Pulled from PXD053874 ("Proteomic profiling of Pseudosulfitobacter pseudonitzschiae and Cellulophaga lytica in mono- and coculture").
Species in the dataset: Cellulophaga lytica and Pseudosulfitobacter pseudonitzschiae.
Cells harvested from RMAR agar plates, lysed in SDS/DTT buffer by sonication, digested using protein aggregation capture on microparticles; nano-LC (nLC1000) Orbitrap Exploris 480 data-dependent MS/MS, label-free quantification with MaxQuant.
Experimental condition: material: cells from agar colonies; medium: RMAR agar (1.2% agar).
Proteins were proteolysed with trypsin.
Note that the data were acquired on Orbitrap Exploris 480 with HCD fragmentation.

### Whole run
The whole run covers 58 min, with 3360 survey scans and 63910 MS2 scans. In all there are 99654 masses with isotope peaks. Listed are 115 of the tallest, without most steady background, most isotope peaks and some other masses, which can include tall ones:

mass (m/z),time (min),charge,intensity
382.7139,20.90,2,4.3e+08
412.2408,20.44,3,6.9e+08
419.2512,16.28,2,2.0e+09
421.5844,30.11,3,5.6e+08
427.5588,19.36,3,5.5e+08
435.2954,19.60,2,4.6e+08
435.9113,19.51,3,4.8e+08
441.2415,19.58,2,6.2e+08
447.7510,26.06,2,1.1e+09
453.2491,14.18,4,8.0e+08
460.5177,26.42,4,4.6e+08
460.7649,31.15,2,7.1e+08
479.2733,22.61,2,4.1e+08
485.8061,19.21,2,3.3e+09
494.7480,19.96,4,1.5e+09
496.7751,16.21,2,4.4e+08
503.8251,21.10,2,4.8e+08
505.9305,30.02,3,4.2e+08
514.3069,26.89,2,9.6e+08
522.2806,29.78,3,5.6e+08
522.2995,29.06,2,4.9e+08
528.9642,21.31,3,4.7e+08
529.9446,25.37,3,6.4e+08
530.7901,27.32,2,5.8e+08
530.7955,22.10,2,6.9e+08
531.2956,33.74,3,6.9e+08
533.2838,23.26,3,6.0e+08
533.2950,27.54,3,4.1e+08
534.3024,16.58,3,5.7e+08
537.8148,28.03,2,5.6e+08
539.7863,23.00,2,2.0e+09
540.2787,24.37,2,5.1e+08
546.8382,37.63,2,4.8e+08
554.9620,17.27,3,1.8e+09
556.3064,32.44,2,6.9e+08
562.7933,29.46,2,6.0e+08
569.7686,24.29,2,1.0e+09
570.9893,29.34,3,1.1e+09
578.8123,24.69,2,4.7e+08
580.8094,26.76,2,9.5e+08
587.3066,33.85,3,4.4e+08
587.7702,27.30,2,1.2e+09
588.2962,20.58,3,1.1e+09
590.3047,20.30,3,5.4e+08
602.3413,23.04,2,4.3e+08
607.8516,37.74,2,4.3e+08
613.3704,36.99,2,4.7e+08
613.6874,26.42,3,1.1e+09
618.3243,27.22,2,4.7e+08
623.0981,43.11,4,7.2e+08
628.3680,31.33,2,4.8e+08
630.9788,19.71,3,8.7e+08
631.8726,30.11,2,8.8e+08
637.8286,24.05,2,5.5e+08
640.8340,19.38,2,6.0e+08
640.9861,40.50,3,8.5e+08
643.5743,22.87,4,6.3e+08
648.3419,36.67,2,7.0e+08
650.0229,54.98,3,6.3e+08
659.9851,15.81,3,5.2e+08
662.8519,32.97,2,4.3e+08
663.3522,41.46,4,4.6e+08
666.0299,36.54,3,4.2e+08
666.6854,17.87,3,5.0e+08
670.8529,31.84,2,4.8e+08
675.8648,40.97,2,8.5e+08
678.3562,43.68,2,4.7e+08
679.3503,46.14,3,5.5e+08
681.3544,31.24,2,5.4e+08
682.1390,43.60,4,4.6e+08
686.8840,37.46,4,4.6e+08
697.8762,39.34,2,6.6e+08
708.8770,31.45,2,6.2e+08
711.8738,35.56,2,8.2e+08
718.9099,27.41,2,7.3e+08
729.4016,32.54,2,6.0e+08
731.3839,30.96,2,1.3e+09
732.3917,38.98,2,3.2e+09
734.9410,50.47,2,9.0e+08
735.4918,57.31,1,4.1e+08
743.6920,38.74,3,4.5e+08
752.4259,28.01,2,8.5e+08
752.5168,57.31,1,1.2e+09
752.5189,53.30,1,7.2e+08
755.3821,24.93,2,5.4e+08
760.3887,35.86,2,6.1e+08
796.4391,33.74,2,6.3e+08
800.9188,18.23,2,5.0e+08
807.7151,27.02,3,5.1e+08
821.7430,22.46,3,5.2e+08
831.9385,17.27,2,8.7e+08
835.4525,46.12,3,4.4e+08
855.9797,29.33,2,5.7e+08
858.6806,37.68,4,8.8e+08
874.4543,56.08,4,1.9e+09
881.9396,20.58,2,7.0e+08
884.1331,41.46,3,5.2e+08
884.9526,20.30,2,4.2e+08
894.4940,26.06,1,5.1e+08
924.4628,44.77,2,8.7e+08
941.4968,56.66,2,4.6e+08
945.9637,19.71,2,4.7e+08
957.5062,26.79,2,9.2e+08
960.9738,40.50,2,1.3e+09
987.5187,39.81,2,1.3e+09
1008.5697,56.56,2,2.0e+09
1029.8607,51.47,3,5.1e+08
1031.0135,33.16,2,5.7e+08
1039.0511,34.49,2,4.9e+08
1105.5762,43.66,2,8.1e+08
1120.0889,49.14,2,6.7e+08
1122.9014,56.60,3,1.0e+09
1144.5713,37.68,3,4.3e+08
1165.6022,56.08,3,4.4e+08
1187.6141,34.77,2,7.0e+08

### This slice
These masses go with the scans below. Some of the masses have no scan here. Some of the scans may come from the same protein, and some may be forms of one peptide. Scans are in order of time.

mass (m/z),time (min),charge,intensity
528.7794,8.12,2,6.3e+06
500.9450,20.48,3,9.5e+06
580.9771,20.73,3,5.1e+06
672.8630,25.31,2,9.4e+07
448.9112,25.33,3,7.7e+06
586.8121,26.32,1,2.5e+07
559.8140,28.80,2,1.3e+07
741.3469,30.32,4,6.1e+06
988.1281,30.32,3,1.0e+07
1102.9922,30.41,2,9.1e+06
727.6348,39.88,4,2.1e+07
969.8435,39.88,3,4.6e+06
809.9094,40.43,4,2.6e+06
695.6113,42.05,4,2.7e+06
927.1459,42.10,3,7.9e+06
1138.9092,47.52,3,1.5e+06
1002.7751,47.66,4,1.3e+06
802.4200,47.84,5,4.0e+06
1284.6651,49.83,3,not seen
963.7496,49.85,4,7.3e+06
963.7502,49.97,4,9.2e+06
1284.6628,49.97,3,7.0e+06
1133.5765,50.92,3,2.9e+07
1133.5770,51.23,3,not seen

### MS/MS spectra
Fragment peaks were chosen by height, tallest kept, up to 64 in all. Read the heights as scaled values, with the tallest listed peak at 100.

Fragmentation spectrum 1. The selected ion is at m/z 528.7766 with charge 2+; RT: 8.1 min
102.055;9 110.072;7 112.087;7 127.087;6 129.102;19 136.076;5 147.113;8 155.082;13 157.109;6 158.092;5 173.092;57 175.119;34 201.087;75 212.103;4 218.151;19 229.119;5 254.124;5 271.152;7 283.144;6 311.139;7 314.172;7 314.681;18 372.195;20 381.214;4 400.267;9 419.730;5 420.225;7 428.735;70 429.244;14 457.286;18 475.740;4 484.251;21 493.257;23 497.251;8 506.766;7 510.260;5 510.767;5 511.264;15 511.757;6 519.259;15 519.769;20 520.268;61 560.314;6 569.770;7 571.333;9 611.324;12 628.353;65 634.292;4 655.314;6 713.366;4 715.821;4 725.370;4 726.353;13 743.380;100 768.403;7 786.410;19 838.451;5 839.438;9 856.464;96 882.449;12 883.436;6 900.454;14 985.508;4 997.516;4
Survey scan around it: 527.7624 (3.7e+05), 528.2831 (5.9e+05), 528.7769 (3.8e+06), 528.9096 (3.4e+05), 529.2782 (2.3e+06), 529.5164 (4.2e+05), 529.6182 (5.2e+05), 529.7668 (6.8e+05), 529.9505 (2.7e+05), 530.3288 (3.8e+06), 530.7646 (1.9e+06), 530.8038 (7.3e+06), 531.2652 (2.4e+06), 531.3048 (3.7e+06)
Candidate peptides: {"AELDGNGPKR": "99%"}
Fragment annotation:
y1 175.119
y3 400.267
y4 457.286
y5 571.333
y6 628.353
y6^2 314.681
y7 743.380
y7^2 372.195
y8 856.464
y8^2 428.735
y9 985.508
y9^2 493.257
b2 201.087
b3 314.172
y1-H2O 157.109
y1-NH3 158.092
y6-NH3 611.324
y7-H2O 725.370
y7-NH3 726.353
y8-H2O 838.451
y8-NH3 839.438
y8-H2O^2 419.730
y8-NH3^2 420.225
y9-H2O^2 484.251
a2 173.092
p-H2O^2 519.769
p-NH3^2 520.268
int(GP-CO) 127.087
int(GP) 155.082
int(LD) 229.119
imm. E 102.055
imm. R-NH3 112.087

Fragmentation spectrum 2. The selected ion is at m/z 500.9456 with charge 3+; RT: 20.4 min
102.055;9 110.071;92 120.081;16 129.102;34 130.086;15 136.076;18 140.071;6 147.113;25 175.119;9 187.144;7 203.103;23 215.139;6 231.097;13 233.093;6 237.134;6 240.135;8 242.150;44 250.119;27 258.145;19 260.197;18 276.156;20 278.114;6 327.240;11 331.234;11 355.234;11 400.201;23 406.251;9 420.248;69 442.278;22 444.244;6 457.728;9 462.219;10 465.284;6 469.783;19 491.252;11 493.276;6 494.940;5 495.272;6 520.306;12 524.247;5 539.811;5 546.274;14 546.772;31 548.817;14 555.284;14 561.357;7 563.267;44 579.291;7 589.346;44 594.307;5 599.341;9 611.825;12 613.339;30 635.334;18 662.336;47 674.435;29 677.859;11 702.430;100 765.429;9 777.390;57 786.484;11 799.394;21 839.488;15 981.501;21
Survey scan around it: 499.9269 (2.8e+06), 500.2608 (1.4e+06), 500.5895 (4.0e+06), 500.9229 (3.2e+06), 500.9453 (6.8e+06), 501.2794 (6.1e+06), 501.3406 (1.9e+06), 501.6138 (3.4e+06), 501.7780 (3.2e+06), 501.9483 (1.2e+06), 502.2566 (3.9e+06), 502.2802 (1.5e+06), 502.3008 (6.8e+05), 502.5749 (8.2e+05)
Candidate peptides: {"RSVVFLHVTGEEK": "99%"}
Fragment annotation:
y1 147.113
y2 276.156
y3^2 203.103
y4 462.219
y5 563.267
y6 662.336
y7 799.394
y7^2 400.201
b4 442.278
b5 589.346
b6 702.430
b7 839.488
b7^2 420.248
b8^2 469.783
b9^2 520.306
b10^2 548.817
b11^2 613.339
b12^2 677.859
y1-H2O 129.102
y1-NH3 130.086
y2-H2O 258.145
b10-H2O^2 539.811
a6 674.435
p-H2O^3 494.940
p-NH3^3 495.272
int(HV) 237.134
imm. E 102.055
imm. H 110.071
imm. F 120.081

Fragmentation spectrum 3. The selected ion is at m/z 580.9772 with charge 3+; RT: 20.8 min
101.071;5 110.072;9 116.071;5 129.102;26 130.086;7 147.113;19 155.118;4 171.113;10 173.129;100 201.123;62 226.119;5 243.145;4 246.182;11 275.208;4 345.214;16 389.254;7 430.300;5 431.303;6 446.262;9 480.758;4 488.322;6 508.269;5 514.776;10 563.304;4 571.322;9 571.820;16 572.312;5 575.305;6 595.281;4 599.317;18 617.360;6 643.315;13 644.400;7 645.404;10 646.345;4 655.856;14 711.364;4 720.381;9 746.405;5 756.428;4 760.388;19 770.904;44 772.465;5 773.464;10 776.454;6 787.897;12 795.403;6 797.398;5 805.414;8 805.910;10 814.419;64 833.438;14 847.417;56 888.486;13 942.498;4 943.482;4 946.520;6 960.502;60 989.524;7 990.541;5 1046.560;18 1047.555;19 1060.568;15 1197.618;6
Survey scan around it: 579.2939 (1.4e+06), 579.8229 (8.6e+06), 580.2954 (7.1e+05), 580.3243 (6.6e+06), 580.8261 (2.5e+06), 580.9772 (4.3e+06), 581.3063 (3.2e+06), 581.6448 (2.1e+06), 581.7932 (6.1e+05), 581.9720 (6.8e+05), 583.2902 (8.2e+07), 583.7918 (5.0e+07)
Candidate peptides: {"LSTELHNLSEEVNKK": "99%"}
Fragment annotation:
y1 147.113
y2 275.208
y3 389.254
y4 488.322
y5 617.360
y6 746.405
y7 833.438
y8 946.520
y9 1060.568
y10 1197.618
y10^2 599.317
y11^2 655.856
y12^2 720.381
y13^2 770.904
y14^2 814.419
b2 201.123
b7 795.403
y1-H2O 129.102
y1-NH3 130.086
y12-H2O^2 711.364
y14-H2O^2 805.414
y14-NH3^2 805.910
a2 173.129
p-NH3^3 575.305
int(NK) 243.145
imm. H 110.072

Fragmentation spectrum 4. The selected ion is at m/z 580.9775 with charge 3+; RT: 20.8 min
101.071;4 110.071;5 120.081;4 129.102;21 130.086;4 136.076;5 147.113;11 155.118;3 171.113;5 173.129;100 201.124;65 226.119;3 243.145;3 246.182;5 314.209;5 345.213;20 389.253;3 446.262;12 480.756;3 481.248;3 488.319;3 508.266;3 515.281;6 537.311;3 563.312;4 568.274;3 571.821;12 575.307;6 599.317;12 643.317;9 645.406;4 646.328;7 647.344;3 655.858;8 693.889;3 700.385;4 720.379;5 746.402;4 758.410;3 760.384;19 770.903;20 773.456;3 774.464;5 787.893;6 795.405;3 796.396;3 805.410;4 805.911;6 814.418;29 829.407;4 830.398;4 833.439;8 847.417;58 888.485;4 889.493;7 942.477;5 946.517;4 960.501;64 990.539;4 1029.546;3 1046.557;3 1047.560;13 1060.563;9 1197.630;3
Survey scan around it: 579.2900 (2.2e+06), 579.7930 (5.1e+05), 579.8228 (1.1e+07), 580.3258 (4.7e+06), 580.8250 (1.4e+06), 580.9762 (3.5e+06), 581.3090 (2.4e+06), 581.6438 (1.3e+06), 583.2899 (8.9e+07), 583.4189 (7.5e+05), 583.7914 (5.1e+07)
The same precursor as scan 3 and at about the same time. Shared peaks include scan 3's y8, y9, y10, y10^2, y11^2, y12^2, y13^2 and y14^2.
Candidate peptides: {"LSTELHNLSEEVNKK": "99%"}
Fragment annotation:
y1 147.113
y3 389.253
y4 488.319
y6 746.402
y7 833.439
y8 946.517
y9 1060.563
y10 1197.630
y10^2 599.317
y11^2 655.858
y12^2 720.379
y13^2 770.903
y14^2 814.418
b2 201.124
b7 795.405
y1-H2O 129.102
y1-NH3 130.086
y11-NH3^2 647.344
y14-H2O^2 805.410
y14-NH3^2 805.911
a2 173.129
p-NH3^3 575.307
int(NK) 243.145
imm. H 110.071

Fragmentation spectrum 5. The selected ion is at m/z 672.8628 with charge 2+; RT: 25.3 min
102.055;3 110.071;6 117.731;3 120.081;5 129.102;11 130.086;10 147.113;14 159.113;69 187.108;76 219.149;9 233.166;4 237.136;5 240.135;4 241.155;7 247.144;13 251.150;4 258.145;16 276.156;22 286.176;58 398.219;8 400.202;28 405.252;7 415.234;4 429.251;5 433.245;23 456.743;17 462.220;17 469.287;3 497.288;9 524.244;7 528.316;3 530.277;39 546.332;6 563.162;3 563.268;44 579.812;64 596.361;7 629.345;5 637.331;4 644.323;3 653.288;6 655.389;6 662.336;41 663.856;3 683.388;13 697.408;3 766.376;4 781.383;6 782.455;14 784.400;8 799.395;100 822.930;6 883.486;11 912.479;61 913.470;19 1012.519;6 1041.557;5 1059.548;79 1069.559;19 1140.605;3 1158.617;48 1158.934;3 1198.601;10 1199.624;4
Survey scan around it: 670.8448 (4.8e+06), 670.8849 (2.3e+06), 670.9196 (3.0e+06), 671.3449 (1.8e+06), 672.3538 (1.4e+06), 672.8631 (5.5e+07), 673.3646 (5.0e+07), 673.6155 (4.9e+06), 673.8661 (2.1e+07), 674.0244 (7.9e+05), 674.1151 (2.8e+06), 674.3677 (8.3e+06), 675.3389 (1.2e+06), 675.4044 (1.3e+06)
Relative to scan 2, the neutral mass is about 156.10 Da lighter. The peaks in common include that scan's y1, y2, y4, y5, y6, y7 and y7^2. Moved by the same mass: scan 2's b4 to 286.176 (b3 here), b5 to 433.245 (b4 here), b6 to 546.332 (b5 here), b7 to 683.388 (b6 here).
Candidate peptides: {"SVVFLHVTGEEK": "99%"}
Fragment annotation:
y1 147.113
y2 276.156
y4 462.220
y5 563.268
y6 662.336
y7 799.395
y7^2 400.202
y8 912.479
y8^2 456.743
y9 1059.548
y9^2 530.277
y10 1158.617
y10^2 579.812
y11^2 629.345
b2 187.108
b3 286.176
b4 433.245
b5 546.332
b6 683.388
b7 782.455
b10 1069.559
b11 1198.601
y1-H2O 129.102
y1-NH3 130.086
y2-H2O 258.145
y6-H2O 644.323
y7-H2O 781.383
y10-H2O 1140.605
b4-H2O 415.234
b5-H2O 528.316
a2 159.113
a4 405.252
a6 655.389
p-H2O^2 663.856
int(VF-CO) 219.149
int(HV) 237.136
int(VF) 247.144
int(LH) 251.150
int(FLH) 398.219
int(VFLH) 497.288
imm. E 102.055
imm. H 110.071
imm. F 120.081

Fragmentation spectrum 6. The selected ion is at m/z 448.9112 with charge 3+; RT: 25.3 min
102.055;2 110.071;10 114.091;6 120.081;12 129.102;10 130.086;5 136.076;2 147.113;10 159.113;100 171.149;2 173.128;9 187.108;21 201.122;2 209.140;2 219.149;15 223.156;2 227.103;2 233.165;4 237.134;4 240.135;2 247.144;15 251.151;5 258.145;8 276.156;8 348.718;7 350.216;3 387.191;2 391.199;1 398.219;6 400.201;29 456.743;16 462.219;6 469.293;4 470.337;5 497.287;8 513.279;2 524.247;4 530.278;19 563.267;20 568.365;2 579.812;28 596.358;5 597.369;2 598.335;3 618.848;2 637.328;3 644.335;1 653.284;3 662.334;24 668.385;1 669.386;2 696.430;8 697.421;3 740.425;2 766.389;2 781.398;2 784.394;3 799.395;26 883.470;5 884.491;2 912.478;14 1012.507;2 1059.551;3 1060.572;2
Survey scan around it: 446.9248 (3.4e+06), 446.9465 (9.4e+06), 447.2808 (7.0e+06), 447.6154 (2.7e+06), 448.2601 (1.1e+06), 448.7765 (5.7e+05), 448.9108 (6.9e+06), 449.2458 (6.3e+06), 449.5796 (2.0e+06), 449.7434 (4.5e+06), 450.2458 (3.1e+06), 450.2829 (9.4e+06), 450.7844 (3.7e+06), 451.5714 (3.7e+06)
Same neutral mass as scan 5, at another charge and at about the same time. The peaks in common include scan 5's y6, y7, y7^2, y8, y8^2, y9, y9^2 and y10^2.
Candidate peptides: {"SVVFLHVTGEEK": "99%"}
Fragment annotation:
y1 147.113
y2 276.156
y4 462.219
y5 563.267
y6 662.334
y7 799.395
y7^2 400.201
y8 912.478
y8^2 456.743
y9 1059.551
y9^2 530.278
y10^2 579.812
b2 187.108
y1-H2O 129.102
y1-NH3 130.086
y2-H2O 258.145
y3-H2O 387.191
y7-H2O^2 391.199
a2 159.113
int(VT-CO) 173.128
int(VT) 201.122
int(HV-CO) 209.140
int(VF-CO) 219.149
int(LH-CO) 223.156
int(HV) 237.134
int(VF) 247.144
int(LH) 251.151
int(LHV) 350.216
int(FLH) 398.219
int(VFLH) 497.287
imm. E 102.055
imm. H 110.071
imm. F 120.081

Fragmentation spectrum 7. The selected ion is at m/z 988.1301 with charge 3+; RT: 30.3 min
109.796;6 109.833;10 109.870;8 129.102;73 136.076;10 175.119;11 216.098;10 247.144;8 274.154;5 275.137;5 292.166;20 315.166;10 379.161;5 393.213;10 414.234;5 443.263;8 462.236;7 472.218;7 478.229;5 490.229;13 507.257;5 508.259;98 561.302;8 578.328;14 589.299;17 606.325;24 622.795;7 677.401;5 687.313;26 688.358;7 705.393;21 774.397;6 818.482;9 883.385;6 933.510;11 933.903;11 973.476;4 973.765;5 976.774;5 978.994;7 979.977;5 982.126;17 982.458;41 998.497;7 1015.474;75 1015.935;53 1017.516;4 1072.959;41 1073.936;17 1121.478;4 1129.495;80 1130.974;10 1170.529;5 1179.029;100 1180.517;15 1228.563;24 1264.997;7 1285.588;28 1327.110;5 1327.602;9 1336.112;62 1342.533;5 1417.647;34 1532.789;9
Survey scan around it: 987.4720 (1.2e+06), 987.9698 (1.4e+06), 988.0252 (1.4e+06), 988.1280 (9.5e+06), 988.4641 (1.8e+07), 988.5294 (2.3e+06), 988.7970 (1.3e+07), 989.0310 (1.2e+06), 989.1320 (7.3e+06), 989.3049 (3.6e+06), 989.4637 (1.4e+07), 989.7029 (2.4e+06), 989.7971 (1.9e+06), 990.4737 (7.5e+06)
Candidate peptides: {"KYTNVVLDYTYNDENDPNRFYYR": "99%"}
Fragment annotation:
y1 175.119
y7^2 508.259
y9^2 622.795
y10^2 687.313
y13^2 883.385
y14^2 933.903
y16^2 1072.959
y17^2 1129.495
y18^2 1179.029
y19^2 1228.563
y20^2 1285.588
y21^2 1336.112
y22^2 1417.647
b2 292.166
b3 393.213
b4 507.257
b5 606.325
b6 705.393
b7 818.482
b8 933.510
y21-H2O^2 1327.110
y21-NH3^2 1327.602
b2-H2O 274.154
b2-NH3 275.137
b4-NH3 490.229
b5-NH3 589.299
a5 578.328
a6 677.401
p-H2O^3 982.126
p-NH3^3 982.458
int(TN) 216.098
int(TNV) 315.166
int(YTN) 379.161
int(TNVV) 414.234
int(YTNV) 478.229
imm. Y 136.076

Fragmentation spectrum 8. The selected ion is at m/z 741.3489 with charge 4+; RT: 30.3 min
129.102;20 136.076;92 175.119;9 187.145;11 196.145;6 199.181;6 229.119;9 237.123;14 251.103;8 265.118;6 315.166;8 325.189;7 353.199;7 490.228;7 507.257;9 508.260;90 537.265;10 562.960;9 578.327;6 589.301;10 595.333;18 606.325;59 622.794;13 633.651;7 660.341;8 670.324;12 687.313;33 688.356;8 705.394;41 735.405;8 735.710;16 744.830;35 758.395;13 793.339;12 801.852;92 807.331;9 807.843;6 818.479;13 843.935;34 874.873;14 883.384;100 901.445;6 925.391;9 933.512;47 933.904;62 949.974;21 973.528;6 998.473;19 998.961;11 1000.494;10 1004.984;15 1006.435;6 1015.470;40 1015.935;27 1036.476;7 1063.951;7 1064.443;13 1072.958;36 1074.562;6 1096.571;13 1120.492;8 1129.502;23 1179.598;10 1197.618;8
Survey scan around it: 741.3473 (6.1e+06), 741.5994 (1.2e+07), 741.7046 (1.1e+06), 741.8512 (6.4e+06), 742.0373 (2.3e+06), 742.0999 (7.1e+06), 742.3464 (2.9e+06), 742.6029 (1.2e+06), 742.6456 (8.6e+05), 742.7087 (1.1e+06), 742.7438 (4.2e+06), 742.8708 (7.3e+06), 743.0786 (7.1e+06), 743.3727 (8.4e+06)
The same neutral mass as scan 7, in a different charge state and at about the same time. Shared peaks include that scan's y1, y7^2, y9^2, y10^2, y13^2, y14^2, y16^2 and y17^2.
Candidate peptides: {"KYTNVVLDYTYNDENDPNRFYYR": "99%"}
Fragment annotation:
y1 175.119
y7^2 508.260
y9^2 622.794
y10^2 687.313
y11^2 744.830
y12^2 801.852
y13^2 883.384
y14^2 933.904
y16^2 1072.958
y17^2 1129.502
b4 507.257
b5 606.325
b6 705.394
b6^2 353.199
b7 818.479
b8 933.512
b9 1096.571
b10 1197.618
y12-NH3^2 793.339
y13-NH3^2 874.873
y14-NH3^2 925.391
y15-H2O^2 1006.435
y16-H2O^2 1063.951
y16-NH3^2 1064.443
y17-H2O^2 1120.492
b4-NH3 490.228
b5-NH3 589.301
b10-H2O 1179.598
a5 578.327
int(LD) 229.119
int(YT-CO) 237.123
int(YT) 265.118
int(TNV) 315.166
imm. Y 136.076

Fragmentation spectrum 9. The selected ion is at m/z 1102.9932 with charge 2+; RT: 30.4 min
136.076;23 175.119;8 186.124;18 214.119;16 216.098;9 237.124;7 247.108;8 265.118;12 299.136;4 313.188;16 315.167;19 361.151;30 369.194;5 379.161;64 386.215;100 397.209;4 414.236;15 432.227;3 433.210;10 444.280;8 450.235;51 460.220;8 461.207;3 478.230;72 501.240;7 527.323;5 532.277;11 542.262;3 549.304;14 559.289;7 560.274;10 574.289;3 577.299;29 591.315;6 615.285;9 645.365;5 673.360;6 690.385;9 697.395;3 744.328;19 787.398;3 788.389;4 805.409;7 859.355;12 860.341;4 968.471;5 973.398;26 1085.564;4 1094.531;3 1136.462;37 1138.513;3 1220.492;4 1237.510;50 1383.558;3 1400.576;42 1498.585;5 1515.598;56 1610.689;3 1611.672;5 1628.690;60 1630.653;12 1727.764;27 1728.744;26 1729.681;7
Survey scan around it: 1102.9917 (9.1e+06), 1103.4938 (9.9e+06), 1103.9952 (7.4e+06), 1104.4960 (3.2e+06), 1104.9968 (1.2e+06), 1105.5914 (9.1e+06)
Candidate peptides: {"YTNVVLDYTYNDENDPNR": "99%"}
Fragment annotation:
y1 175.119
y3 386.215
y4 501.240
y5 615.285
y6 744.328
y7 859.355
y8 973.398
y9 1136.462
y10 1237.510
y11 1400.576
y12 1515.598
y13 1628.690
y14 1727.764
b2 265.118
b3 379.161
b4 478.230
b5 577.299
b6 690.385
b7 805.409
b8 968.471
y10-NH3 1220.492
y11-NH3 1383.558
y12-NH3 1498.585
b2-H2O 247.108
b3-H2O 361.151
b4-H2O 460.220
b4-NH3 461.207
b5-H2O 559.289
b5-NH3 560.274
b6-NH3 673.360
b7-H2O 787.398
b7-NH3 788.389
a2 237.124
a4 450.235
a5 549.304
int(NV-CO) 186.124
int(NV) 214.119
int(TN) 216.098
int(NVV) 313.188
int(TNV) 315.167
int(TNVV) 414.236
imm. Y 136.076

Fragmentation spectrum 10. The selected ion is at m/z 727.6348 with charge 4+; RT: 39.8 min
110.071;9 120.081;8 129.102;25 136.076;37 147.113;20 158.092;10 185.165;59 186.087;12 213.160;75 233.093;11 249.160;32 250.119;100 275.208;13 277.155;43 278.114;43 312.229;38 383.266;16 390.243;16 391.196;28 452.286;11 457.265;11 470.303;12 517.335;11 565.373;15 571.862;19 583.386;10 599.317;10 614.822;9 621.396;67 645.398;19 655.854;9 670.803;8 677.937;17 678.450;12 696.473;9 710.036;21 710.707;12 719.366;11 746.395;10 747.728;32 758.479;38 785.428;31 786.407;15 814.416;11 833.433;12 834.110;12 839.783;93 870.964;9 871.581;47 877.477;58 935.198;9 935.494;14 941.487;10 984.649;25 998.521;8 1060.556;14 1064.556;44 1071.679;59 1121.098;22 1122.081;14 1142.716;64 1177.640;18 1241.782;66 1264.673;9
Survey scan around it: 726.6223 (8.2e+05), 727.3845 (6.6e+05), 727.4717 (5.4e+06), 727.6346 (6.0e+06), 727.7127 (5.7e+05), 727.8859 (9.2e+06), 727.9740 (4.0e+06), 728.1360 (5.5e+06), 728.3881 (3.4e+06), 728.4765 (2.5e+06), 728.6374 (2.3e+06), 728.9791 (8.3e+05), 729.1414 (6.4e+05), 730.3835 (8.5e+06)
Compared with scan 4, the neutral mass is about 1166.60 Da heavier. Shared peaks include that scan's y1, y6, y7, y9, y10^2, y11^2 and y14^2.
Candidate peptides: {"NYIYLIGSDKLSTELHNLSEEVNKK": "99%"}
Fragment annotation:
y1 147.113
y2 275.208
y6 746.395
y7 833.433
y9 1060.556
y10^2 599.317
y11^2 655.854
y14^2 814.416
y15^2 870.964
y19^2 1064.556
y19^3 710.036
y20^2 1121.098
y20^3 747.728
y21^2 1177.640
y21^3 785.428
y22^3 839.783
y23^3 877.477
b2 278.114
b3 391.196
y1-H2O 129.102
a2 250.119
int(IYL) 390.243
imm. H 110.071
imm. Y 136.076
Looks chimeric with: VIVASILLQELKK (2+, m/z 727.47): b2 213.160, b3 312.229, b4 383.266, y4 517.335, b6 583.386, y5 645.398, y6 758.479, y8 984.649, y9 1071.679, y10 1142.716, y11 1241.782

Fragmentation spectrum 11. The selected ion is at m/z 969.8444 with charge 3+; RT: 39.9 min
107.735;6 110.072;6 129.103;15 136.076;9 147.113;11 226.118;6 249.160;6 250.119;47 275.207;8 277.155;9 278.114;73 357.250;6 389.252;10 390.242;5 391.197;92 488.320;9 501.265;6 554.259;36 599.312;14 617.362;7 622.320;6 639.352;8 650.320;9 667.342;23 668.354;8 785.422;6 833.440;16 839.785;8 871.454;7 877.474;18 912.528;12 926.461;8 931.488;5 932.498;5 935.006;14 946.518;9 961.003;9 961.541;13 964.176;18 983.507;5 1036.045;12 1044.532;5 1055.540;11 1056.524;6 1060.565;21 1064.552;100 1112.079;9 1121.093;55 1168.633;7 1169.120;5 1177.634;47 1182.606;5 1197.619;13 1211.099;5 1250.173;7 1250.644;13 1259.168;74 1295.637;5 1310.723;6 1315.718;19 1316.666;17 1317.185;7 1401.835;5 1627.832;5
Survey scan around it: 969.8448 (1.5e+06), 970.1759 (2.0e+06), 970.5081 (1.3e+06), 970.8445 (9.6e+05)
The same neutral mass as scan 10, in a different charge state and at about the same time. The peaks in common include that scan's y7, y9, y10^2, y19^2, y20^2, y21^2, y22^3 and y23^3.
Candidate peptides: {"NYIYLIGSDKLSTELHNLSEEVNKK": "99%"}
Fragment annotation:
y1 147.113
y2 275.207
y3 389.252
y4 488.320
y5 617.362
y7 833.440
y8 946.518
y9 1060.565
y10 1197.619
y10^2 599.312
y11 1310.723
y14 1627.832
y16^2 935.006
y18^2 1036.045
y19^2 1064.552
y20^2 1121.093
y21^2 1177.634
y22^2 1259.168
y22^3 839.785
y23^2 1315.718
y23^3 877.474
b2 278.114
b3 391.197
b4 554.259
b5 667.342
y1-H2O 129.103
y17-H2O^2 983.507
y19-H2O^2 1055.540
y20-H2O^2 1112.079
y21-H2O^2 1168.633
y21-NH3^2 1169.120
y22-H2O^2 1250.173
y22-NH3^2 1250.644
b5-NH3 650.320
a2 250.119
a5 639.352
p-NH3^3 964.176
int(YI-CO) 249.160
int(YI) 277.155
int(IYL) 390.242
imm. H 110.072
imm. Y 136.076

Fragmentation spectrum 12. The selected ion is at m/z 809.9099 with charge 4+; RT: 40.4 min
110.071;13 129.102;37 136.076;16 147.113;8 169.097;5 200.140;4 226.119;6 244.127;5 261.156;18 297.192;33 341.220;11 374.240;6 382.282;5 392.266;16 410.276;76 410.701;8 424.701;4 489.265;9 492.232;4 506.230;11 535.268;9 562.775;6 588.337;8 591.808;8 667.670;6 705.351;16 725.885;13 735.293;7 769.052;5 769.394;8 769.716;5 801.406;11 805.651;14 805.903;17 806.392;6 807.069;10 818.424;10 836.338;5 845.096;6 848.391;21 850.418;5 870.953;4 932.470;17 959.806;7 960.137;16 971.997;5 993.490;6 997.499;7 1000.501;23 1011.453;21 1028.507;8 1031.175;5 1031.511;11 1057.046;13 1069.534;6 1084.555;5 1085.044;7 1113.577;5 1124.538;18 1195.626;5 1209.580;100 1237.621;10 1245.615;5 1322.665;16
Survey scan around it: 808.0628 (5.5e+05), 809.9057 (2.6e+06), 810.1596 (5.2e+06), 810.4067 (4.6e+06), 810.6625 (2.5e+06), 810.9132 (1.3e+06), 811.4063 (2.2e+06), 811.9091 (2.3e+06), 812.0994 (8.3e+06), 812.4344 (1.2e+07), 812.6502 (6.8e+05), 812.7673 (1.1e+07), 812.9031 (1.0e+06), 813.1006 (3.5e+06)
Candidate peptides: {"EGDRNYIYLIGSDKLSTELHNLSEEVNK": "99%"}
Fragment annotation:
y1 147.113
y2 261.156
y4 489.265
y6 705.351
y7 818.424
y8 932.470
y9 1069.534
y9^2 535.268
y10^2 591.808
y15^2 870.953
y17^2 971.997
y18^2 1000.501
y19^2 1057.046
y20^2 1113.577
b6 735.293
b7 848.391
b7^2 424.701
b8 1011.453
b8^2 506.230
b9 1124.538
b9^2 562.775
b10 1237.621
b19^2 1084.555
b20^3 769.052
b21^3 807.069
b25^3 959.806
y1-H2O 129.102
y2-NH3 244.127
y7-NH3 801.406
p-NH3^4 805.651
imm. H 110.071
imm. Y 136.076
p-NH3^4 isotope 805.903
b25^3 isotope 960.137

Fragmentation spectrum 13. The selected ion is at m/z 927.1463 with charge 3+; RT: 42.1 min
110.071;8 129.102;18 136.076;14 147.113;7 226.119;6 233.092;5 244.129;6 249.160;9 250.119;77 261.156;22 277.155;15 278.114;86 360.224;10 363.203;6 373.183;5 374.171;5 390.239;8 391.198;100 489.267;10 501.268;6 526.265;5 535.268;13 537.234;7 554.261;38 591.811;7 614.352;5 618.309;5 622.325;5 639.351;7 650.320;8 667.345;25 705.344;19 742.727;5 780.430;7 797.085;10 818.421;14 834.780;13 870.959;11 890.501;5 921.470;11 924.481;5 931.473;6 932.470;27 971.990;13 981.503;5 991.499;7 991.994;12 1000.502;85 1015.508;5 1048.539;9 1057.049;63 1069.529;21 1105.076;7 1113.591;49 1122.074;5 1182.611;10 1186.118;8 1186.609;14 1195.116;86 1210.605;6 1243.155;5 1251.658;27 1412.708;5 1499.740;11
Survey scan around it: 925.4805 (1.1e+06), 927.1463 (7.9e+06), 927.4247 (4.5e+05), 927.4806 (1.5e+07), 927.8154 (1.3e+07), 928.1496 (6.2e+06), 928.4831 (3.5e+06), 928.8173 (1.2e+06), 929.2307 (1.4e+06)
Relative to scan 10, this peptide measures about 128.09 Da lighter. Shared peaks include that scan's b2, b3 and y1. Shifted by that mass, divided by the ion's charge: scan 10's y6 to 618.309 (y5 here), y7 to 705.344 (y6 here), y9 to 932.470 (y8 here), y10^2 to 535.268 (y9^2 here), y11^2 to 591.811 (y10^2 here).
Candidate peptides: {"NYIYLIGSDKLSTELHNLSEEVNK": "99%"}
Fragment annotation:
y1 147.113
y2 261.156
y3 360.224
y4 489.267
y5 618.309
y6 705.344
y7 818.421
y8 932.470
y9 1069.529
y9^2 535.268
y10 1182.611
y10^2 591.811
y12 1412.708
y13 1499.740
y15^2 870.959
y17^2 971.990
y18^2 1000.502
y19^2 1057.049
y20^2 1113.591
y21^2 1195.116
y21^3 797.085
y22^2 1251.658
y22^3 834.780
b2 278.114
b3 391.198
b4 554.261
b5 667.345
b6 780.430
b8 924.481
b17^2 981.503
b21^2 1210.605
y1-H2O 129.102
y2-NH3 244.129
y9-H2O^2 526.265
y18-H2O^2 991.499
y18-NH3^2 991.994
y19-NH3^2 1048.539
y20-NH3^2 1105.076
y21-H2O^2 1186.118
y21-NH3^2 1186.609
y22-NH3^2 1243.155
b3-NH3 374.171
b4-NH3 537.234
b5-NH3 650.320
a2 250.119
a3 363.203
a5 639.351
p-NH3^3 921.470
int(YI-CO) 249.160
int(YI) 277.155
int(IYL) 390.239
imm. H 110.071
imm. Y 136.076

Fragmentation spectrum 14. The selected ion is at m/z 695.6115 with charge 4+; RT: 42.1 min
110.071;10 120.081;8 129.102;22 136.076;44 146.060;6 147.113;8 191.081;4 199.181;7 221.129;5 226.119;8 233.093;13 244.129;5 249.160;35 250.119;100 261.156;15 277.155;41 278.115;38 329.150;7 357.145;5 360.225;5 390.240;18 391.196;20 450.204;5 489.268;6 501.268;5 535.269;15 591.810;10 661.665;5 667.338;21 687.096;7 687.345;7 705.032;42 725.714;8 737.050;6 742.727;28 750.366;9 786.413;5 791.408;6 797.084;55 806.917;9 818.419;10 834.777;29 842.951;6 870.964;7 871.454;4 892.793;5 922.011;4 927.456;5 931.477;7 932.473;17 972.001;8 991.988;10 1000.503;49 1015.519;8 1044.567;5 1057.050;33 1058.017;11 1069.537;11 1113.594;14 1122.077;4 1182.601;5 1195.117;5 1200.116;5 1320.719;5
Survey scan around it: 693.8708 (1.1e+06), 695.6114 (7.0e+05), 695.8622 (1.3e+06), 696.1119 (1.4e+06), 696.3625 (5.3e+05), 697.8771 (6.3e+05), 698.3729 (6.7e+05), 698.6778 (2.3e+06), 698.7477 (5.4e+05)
The same neutral mass as scan 13, at another charge and at about the same time. Recurring here: scan 13's y15^2, y17^2, y18^2, y19^2, y20^2, y21^2, y21^3 and y22^3.
Candidate peptides: {"NYIYLIGSDKLSTELHNLSEEVNK": "99%"}
Fragment annotation:
y1 147.113
y2 261.156
y3 360.225
y4 489.268
y7 818.419
y8 932.473
y9 1069.537
y9^2 535.269
y10 1182.601
y10^2 591.810
y13^2 750.366
y14^2 806.917
y15^2 870.964
y17^2 972.001
y18^2 1000.503
y19^2 1057.050
y19^3 705.032
y20^2 1113.594
y20^3 742.727
y21^2 1195.117
y21^3 797.084
y22^3 834.777
b2 278.115
b3 391.196
b5 667.338
y1-H2O 129.102
y2-NH3 244.129
y18-NH3^2 991.988
a2 250.119
int(YI-CO) 249.160
int(YI) 277.155
int(IYL) 390.240
imm. H 110.071
imm. Y 136.076

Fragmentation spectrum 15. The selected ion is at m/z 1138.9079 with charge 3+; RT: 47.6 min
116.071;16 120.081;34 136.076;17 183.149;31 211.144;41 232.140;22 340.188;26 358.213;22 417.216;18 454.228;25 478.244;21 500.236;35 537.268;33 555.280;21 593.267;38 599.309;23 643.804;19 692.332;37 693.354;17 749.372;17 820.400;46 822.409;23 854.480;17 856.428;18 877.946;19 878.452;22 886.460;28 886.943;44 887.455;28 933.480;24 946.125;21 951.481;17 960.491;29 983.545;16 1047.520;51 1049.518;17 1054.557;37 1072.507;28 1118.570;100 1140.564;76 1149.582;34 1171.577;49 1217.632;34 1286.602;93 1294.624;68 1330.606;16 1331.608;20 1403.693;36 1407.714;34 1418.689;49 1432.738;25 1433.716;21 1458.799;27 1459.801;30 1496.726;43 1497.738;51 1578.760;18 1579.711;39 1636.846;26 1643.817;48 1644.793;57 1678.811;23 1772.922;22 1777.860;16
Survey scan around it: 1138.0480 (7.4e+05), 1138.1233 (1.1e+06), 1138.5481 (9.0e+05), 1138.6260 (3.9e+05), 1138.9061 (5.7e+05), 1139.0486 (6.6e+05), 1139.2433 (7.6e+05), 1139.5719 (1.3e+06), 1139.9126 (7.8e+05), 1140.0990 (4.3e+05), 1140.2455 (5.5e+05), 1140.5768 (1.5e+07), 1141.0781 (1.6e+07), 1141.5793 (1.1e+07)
Candidate peptides: {"GLLGSQHYTDVDPIFPLENTVANLNIDM[Oxidation]VGR": "99%"}
Fragment annotation:
y2 232.140
y4 478.244
y5 593.267
y7 820.400
y8 933.480
y9 1047.520
y10 1118.570
y11 1217.632
y13 1432.738
y16^2 886.460
b8 856.428
b10 1072.507
b11 1171.577
b12 1286.602
b12^2 643.804
b13^2 692.332
b14 1496.726
b15 1643.817
b15^2 822.409
y16-NH3^2 877.946
y17-NH3^2 951.481
b21-NH3^2 1140.564
int(PI-CO) 183.149
int(PI) 211.144
int(PLE) 340.188
int(PIF) 358.213
int(PLEN) 454.228
int(PLENT) 555.280
imm. F 120.081
imm. Y 136.076
y16-NH3^2 isotope 878.452
b14 isotope 1497.738

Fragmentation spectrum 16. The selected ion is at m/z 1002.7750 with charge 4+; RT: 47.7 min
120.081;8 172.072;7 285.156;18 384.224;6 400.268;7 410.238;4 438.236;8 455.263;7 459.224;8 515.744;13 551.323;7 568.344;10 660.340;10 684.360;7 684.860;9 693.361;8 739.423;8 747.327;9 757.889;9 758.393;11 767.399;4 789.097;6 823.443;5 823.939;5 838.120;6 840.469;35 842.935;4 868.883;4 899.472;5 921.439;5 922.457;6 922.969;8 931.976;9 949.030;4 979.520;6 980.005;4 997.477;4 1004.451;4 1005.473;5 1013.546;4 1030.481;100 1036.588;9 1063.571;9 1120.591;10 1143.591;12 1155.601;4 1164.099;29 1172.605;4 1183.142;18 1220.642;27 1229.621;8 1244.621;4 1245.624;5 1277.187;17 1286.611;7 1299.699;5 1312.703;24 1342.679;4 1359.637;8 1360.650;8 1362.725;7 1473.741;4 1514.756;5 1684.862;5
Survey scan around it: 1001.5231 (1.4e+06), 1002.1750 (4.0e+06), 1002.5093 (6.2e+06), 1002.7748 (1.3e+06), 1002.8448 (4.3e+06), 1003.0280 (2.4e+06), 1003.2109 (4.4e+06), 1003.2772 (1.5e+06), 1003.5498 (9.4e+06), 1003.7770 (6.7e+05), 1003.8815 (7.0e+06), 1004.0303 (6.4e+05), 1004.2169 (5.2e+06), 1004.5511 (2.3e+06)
Candidate peptides: {"GLLGSQHYTDVDPIFPLENTVANLNIDMVGRIDPKR": "60%"}
Fragment annotation:
y3 400.268
y11 1299.699
y18^2 1013.546
y21^2 1183.142
y21^3 789.097
y22^3 838.120
y26^3 979.520
y33^4 931.976
b7 693.361
b12 1286.611
y6-NH3^2 384.224
b5-H2O 410.238
imm. F 120.081
Looks chimeric with: GNLVAIISNGTAVLGLGDIGPEASKPVMEGK (3+, m/z 1003.22): b2 172.072, b3 285.156, b5 455.263, b6 568.344, y6 660.340, y11 1172.605, y12 1229.621, y15 1514.756, y17 1684.862

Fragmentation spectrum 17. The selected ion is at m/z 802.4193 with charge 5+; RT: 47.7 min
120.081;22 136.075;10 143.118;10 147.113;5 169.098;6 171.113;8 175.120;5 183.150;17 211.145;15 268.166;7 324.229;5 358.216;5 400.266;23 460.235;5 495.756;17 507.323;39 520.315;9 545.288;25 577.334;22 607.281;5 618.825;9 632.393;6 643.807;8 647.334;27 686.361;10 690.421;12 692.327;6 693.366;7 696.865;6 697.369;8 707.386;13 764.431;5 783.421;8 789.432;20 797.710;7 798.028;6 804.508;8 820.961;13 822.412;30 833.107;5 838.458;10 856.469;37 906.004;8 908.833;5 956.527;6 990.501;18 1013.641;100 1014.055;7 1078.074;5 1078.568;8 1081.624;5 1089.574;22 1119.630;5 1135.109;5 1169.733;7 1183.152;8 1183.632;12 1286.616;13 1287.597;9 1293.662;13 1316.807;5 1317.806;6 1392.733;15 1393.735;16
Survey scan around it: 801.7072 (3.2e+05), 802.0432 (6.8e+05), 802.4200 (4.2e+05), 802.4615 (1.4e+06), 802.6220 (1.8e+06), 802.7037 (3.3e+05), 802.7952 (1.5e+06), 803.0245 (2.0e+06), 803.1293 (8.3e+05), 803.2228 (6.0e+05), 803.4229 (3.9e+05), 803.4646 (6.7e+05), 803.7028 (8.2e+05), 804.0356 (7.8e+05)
Relative to scan 15, this peptide measures about 593.36 Da heavier. Recurring here: that scan's b12, b12^2, b13^2 and b15^2. Moved by the same mass, divided by the ion's charge: that scan's y16^2 to 1183.152 (y21^2 here).
Candidate peptides: {"GLLGSQHYTDVDPIFPLENTVANLNIDMVGRIDPKR": "90%"}
Fragment annotation:
y1 175.120
y3 400.266
y12^2 707.386
y14^2 820.961
y15^2 856.469
y16^2 906.004
y17^2 956.527
y19^2 1078.074
y21^2 1183.152
b2 171.113
b7 693.366
b12 1286.616
b12^2 643.807
b13^2 692.327
b15^2 822.412
a2 143.118
int(PIF) 358.216
imm. F 120.081
imm. Y 136.075
y19^2 isotope 1078.568
Looks chimeric with: GGLHNTLEPAVFGVPILIGPIYK (3+, m/z 802.46): y1 147.113, y4 520.315, y5 577.334, y6 690.421, b10 990.501, y9 1013.641, b11 1089.574, y11 1169.733, b13 1293.662, y12 1316.807, b14 1392.733

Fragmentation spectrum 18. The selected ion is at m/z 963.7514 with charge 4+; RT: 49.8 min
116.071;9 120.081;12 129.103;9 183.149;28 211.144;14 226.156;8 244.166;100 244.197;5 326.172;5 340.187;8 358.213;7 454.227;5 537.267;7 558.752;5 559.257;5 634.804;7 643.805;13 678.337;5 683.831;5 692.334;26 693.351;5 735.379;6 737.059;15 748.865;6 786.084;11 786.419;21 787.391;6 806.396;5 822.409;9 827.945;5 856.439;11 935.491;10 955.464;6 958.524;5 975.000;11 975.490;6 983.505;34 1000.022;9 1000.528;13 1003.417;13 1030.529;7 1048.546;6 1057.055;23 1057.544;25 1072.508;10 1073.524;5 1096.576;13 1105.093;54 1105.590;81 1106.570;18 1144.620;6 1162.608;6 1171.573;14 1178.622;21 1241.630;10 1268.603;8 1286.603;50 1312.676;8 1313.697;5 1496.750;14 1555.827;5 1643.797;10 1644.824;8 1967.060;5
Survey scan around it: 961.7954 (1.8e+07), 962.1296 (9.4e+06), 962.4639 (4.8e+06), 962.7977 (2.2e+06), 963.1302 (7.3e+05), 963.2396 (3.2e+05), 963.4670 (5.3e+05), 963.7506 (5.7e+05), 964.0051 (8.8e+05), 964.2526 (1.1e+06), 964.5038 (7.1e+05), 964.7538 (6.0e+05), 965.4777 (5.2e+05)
Compared with scan 17, this peptide measures about 156.08 Da lighter. Recurring here: scan 17's b12, b12^2, b13^2 and b15^2. Moved by the same mass, divided by the ion's charge: that scan's y16^2 to 827.945 (y15^2 here), y19^2 to 1000.022 (y18^2 here), y21^2 to 1105.093 (y20^2 here).
Candidate peptides: {"GLLGSQHYTDVDPIFPLENTVANLNIDMVGRIDPK": "90%"}
Fragment annotation:
y2 244.166
y9 1030.529
y14 1555.827
y15^2 827.945
y17^2 935.491
y18^2 1000.022
y20^2 1105.093
y20^3 737.059
y21^2 1178.622
y21^3 786.084
b8 856.439
b10 1072.508
b11 1171.573
b12 1286.603
b12^2 643.805
b13^2 692.334
b14 1496.750
b14^2 748.865
b15 1643.797
b15^2 822.409
b23^2 1241.630
y1-H2O 129.103
y2-H2O 226.156
y20-NH3^2 1096.576
b12-H2O 1268.603
b12-H2O^2 634.804
b13-NH3^2 683.831
int(PI-CO) 183.149
int(PI) 211.144
int(DPI) 326.172
int(PLE) 340.187
int(PIF) 358.213
int(PLEN) 454.227
imm. F 120.081
y21^3 isotope 786.419
y18^2 isotope 1000.528
y20^2 isotope 1105.590

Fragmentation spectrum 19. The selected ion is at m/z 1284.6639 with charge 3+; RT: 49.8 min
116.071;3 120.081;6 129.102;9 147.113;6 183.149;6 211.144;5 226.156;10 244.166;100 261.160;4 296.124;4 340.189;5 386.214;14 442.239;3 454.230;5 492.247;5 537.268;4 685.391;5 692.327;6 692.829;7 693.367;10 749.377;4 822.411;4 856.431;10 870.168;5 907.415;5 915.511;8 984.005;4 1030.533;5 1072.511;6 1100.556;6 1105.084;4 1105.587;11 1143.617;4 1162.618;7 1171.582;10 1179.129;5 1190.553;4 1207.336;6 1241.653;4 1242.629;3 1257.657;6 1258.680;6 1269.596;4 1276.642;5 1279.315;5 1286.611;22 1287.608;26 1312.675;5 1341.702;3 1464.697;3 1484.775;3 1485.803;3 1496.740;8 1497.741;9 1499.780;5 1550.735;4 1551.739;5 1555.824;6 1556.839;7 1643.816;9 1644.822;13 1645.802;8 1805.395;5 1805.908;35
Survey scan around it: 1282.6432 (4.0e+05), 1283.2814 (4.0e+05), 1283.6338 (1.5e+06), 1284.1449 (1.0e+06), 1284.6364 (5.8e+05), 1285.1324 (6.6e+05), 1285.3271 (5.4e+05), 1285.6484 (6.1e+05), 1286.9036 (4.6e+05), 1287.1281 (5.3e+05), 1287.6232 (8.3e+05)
The same neutral mass as scan 18, at another charge and at about the same time. Shared peaks include scan 18's b13^2, b14, b15, b15^2, y2, y9, y14 and y20^2.
Candidate peptides: {"GLLGSQHYTDVDPIFPLENTVANLNIDMVGRIDPK": "99%"}
Fragment annotation:
y1 147.113
y2 244.166
y6 685.391
y8 915.511
y9 1030.533
y10 1143.617
y11 1257.657
y13 1484.775
y14 1555.824
y20^2 1105.084
b7 693.367
b8 856.431
b10 1072.511
b11 1171.582
b12 1286.611
b13^2 692.327
b14 1496.740
b15 1643.816
b15^2 822.411
y1-H2O 129.102
y2-H2O 226.156
b12-NH3 1269.596
int(PI-CO) 183.149
int(PI) 211.144
int(IF) 261.160
int(PLE) 340.189
int(GRID) 442.239
int(PLEN) 454.230
imm. F 120.081
b13^2 isotope 692.829
y20^2 isotope 1105.587
b12 isotope 1287.608
b14 isotope 1497.741
y14 isotope 1556.839
b15 isotope 1644.822

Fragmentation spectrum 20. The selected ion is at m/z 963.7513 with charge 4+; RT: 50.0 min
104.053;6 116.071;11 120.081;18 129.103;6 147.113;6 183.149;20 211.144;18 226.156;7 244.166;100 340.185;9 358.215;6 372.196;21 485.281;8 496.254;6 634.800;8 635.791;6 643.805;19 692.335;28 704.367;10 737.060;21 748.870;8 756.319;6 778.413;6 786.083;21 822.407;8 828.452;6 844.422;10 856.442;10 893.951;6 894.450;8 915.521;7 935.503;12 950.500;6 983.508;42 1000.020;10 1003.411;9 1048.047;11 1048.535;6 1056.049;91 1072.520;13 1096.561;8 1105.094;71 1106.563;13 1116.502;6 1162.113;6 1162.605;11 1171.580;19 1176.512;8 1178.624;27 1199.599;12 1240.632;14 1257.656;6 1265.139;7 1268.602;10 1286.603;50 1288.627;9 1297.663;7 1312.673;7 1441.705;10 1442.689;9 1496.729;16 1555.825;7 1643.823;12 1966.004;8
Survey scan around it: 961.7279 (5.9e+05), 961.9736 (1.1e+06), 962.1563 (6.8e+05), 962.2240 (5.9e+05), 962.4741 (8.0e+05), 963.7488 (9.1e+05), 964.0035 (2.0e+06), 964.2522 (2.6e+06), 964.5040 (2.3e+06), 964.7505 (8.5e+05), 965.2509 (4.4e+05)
The same precursor as scan 18 and at about the same time. Recurring here: scan 18's y2, y14, y17^2, y18^2, y20^2, y20^3, y21^2 and y21^3.
Candidate peptides: {"GLLGSQHYTDVDPIFPLENTVANLNIDMVGRIDPK": "90%"}
Fragment annotation:
y1 147.113
y2 244.166
y8 915.521
y11 1257.656
y14 1555.825
y14^2 778.413
y17^2 935.503
y18^2 1000.020
y20^2 1105.094
y20^3 737.060
y21^2 1178.624
y21^3 786.083
b8 856.442
b10 1072.520
b11 1171.580
b12 1286.603
b12^2 643.805
b13^2 692.335
b14 1496.729
b14^2 748.870
b15 1643.823
b15^2 822.407
y1-H2O 129.103
y2-H2O 226.156
y11-NH3 1240.632
y19-NH3^2 1048.047
y20-NH3^2 1096.561
b12-H2O 1268.602
b12-H2O^2 634.800
int(PI-CO) 183.149
int(PI) 211.144
int(PLE) 340.185
int(PIF) 358.215
imm. M 104.053
imm. F 120.081

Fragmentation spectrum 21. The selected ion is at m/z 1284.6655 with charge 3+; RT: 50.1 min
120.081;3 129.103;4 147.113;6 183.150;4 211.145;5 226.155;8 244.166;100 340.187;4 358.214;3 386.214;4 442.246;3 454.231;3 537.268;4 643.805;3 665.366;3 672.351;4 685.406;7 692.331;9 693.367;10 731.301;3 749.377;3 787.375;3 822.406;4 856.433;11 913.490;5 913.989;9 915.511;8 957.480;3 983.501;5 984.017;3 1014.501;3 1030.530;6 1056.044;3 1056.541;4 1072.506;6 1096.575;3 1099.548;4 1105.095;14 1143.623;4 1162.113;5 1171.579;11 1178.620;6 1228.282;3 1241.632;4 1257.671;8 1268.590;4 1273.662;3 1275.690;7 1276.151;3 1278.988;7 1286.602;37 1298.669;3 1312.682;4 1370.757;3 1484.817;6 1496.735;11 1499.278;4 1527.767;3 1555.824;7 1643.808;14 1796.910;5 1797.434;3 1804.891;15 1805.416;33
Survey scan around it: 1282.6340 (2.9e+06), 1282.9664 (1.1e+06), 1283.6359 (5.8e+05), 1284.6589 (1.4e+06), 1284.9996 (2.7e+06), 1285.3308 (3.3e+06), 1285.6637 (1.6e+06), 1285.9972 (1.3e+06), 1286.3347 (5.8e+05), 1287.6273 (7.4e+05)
Same neutral mass as scan 20, at another charge and at about the same time. The peaks in common include that scan's b15^2, y1, y2, y8, y11, y14, y20^2 and y21^2.
Candidate peptides: {"GLLGSQHYTDVDPIFPLENTVANLNIDMVGRIDPK": "99%"}
Fragment annotation:
y1 147.113
y2 244.166
y6 685.406
y8 915.511
y9 1030.530
y10 1143.623
y11 1257.671
y12 1370.757
y14 1555.824
y20^2 1105.095
y21^2 1178.620
b7 693.367
b8 856.433
b9 957.480
b10 1072.506
b11 1171.579
b12 1286.602
b12^2 643.805
b13^2 692.331
b14 1496.735
b15 1643.808
b15^2 822.406
b20^2 1099.548
b23^2 1241.632
b33^2 1804.891
y1-H2O 129.103
y2-H2O 226.155
y20-NH3^2 1096.575
b12-H2O 1268.590
b18-NH3^2 983.501
p-NH3^3 1278.988
int(PI-CO) 183.150
int(PI) 211.145
int(PLE) 340.187
int(PIF) 358.214
int(PLEN) 454.231
imm. F 120.081

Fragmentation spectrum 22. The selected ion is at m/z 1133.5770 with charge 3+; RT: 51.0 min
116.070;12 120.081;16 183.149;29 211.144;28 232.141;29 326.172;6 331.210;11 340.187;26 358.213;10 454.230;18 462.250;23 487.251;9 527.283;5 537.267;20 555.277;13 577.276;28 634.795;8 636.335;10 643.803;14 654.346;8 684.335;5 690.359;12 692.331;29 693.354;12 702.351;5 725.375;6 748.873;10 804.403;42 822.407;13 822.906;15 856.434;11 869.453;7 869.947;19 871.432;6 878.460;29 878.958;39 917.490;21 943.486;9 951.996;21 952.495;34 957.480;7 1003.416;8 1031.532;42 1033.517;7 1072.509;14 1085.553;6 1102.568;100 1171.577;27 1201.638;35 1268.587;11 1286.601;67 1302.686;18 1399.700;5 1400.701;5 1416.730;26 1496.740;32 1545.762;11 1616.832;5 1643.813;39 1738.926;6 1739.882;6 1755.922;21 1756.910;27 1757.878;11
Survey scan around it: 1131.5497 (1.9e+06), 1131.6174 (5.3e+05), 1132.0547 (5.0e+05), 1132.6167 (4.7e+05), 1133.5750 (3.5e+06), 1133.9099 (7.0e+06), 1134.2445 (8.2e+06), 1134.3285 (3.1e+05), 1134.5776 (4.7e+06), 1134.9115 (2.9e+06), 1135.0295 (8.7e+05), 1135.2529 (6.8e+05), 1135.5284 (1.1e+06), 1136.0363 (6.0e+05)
Against scan 15, this peptide measures about 15.99 Da lighter. The peaks in common include scan 15's b11, b12, b12^2, b13^2, b14, b15, b15^2 and y2. Moved by the same mass: scan 15's y4 to 462.250, y5 to 577.276, y7 to 804.403, y8 to 917.490, y9 to 1031.532.
Candidate peptides: {"GLLGSQHYTDVDPIFPLENTVANLNIDMVGR": "99%"}
Fragment annotation:
y2 232.141
y3 331.210
y4 462.250
y5 577.276
y6 690.359
y7 804.403
y8 917.490
y9 1031.532
y10 1102.568
y11 1201.638
y12 1302.686
y13 1416.730
y14 1545.762
y16 1755.922
y16^2 878.460
y17^2 951.996
b8 856.434
b9 957.480
b10 1072.509
b11 1171.577
b12 1286.601
b12^2 643.803
b13^2 692.331
b14 1496.740
b14^2 748.873
b15 1643.813
b15^2 822.407
y13-NH3 1399.700
y16-H2O^2 869.453
y16-NH3^2 869.947
y17-NH3^2 943.486
b12-H2O 1268.587
b12-H2O^2 634.795
int(PI-CO) 183.149
int(PI) 211.144
int(DPI) 326.172
int(PLE) 340.187
int(PIF) 358.213
int(PLEN) 454.230
int(PLENT) 555.277
int(PLENTV) 654.346
imm. F 120.081
b15^2 isotope 822.906
y16^2 isotope 878.958
y17^2 isotope 952.495
y13-NH3 isotope 1400.701

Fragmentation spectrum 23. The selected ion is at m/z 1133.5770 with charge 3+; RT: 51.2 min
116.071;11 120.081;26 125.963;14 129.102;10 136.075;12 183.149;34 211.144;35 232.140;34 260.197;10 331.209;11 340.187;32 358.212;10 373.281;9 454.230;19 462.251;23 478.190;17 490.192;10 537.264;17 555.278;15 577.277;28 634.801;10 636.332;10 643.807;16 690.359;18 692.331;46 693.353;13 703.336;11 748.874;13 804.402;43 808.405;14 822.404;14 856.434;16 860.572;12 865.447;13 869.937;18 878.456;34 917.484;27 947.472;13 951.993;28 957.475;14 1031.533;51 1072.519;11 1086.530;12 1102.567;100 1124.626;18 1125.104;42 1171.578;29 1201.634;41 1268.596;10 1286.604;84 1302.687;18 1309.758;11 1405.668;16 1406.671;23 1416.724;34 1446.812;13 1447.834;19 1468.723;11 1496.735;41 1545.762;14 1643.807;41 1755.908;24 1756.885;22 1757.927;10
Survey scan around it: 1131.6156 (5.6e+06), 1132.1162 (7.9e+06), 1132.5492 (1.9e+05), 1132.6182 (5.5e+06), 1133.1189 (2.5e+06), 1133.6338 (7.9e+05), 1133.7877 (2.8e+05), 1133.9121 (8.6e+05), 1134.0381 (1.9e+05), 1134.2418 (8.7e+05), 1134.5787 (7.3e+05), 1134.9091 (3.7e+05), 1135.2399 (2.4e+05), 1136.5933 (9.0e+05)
The same precursor as scan 22 and at about the same time. Shared peaks include that scan's y10, y11, y12, y13, y14, y16, y16^2 and y17^2.
Candidate peptides: {"GLLGSQHYTDVDPIFPLENTVANLNIDMVGR": "99%"}
Fragment annotation:
y2 232.140
y3 331.209
y4 462.251
y5 577.277
y6 690.359
y7 804.402
y8 917.484
y9 1031.533
y10 1102.567
y11 1201.634
y12 1302.687
y13 1416.724
y14 1545.762
y16 1755.908
y16^2 878.456
y17^2 951.993
b8 856.434
b9 957.475
b10 1072.519
b11 1171.578
b12 1286.604
b12^2 643.807
b13^2 692.331
b14 1496.735
b14^2 748.874
b15 1643.807
b15^2 822.404
y16-NH3^2 869.937
b12-H2O 1268.596
b12-H2O^2 634.801
int(PI-CO) 183.149
int(PI) 211.144
int(PLE) 340.187
int(PIF) 358.212
int(PLEN) 454.230
int(PLENT) 555.278
imm. F 120.081
imm. Y 136.075

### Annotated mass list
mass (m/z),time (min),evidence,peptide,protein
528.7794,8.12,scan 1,AELDGNGPKR,Peptidase M28 (F0RE03)
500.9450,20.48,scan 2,RSVVFLHVTGEEK,Peptidase M28 (F0RE03)
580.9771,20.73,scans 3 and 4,LSTELHNLSEEVNKK,Peptidase M28 (F0RE03)
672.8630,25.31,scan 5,SVVFLHVTGEEK,Peptidase M28 (F0RE03)
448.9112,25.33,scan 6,SVVFLHVTGEEK,Peptidase M28 (F0RE03)
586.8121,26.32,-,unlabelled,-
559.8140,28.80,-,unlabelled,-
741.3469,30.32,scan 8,KYTNVVLDYTYNDENDPNRFYYR,Peptidase M28 (F0RE03)
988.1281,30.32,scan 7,KYTNVVLDYTYNDENDPNRFYYR,Peptidase M28 (F0RE03)
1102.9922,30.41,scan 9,YTNVVLDYTYNDENDPNR,Peptidase M28 (F0RE03)
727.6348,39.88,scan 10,NYIYLIGSDKLSTELHNLSEEVNKK,Peptidase M28 (F0RE03)
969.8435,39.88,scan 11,NYIYLIGSDKLSTELHNLSEEVNKK,Peptidase M28 (F0RE03)
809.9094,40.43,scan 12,EGDRNYIYLIGSDKLSTELHNLSEEVNK,Peptidase M28 (F0RE03)
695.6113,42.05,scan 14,NYIYLIGSDKLSTELHNLSEEVNK,Peptidase M28 (F0RE03)
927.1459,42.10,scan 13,NYIYLIGSDKLSTELHNLSEEVNK,Peptidase M28 (F0RE03)
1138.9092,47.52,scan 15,GLLGSQHYTDVDPIFPLENTVANLNIDM[Oxidation]VGR,Peptidase M28 (F0RE03)
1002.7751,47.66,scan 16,GLLGSQHYTDVDPIFPLENTVANLNIDMVGRIDPKR (uncertain),"Peptidase M28 (F0RE03), if the peptide is right"
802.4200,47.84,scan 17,GLLGSQHYTDVDPIFPLENTVANLNIDMVGRIDPKR,Peptidase M28 (F0RE03)
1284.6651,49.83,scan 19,GLLGSQHYTDVDPIFPLENTVANLNIDMVGRIDPK,Peptidase M28 (F0RE03)
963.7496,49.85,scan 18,GLLGSQHYTDVDPIFPLENTVANLNIDMVGRIDPK,Peptidase M28 (F0RE03)
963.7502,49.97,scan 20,GLLGSQHYTDVDPIFPLENTVANLNIDMVGRIDPK,Peptidase M28 (F0RE03)
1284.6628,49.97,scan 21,GLLGSQHYTDVDPIFPLENTVANLNIDMVGRIDPK,Peptidase M28 (F0RE03)
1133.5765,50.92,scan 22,GLLGSQHYTDVDPIFPLENTVANLNIDMVGR,Peptidase M28 (F0RE03)
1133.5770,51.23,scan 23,GLLGSQHYTDVDPIFPLENTVANLNIDMVGR,Peptidase M28 (F0RE03)

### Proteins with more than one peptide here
- Scans 1, 2, 3, 4, 5, 6, 7, 8, 9, 10, 11, 12, 13, 14, 15, 17, 18, 19, 20, 21, 22 and 23: 12 peptides of Peptidase M28 (Celly_3141, F0RE03). These scans cover residues 345-453 of its 520 residues. Scan 16 may belong here too.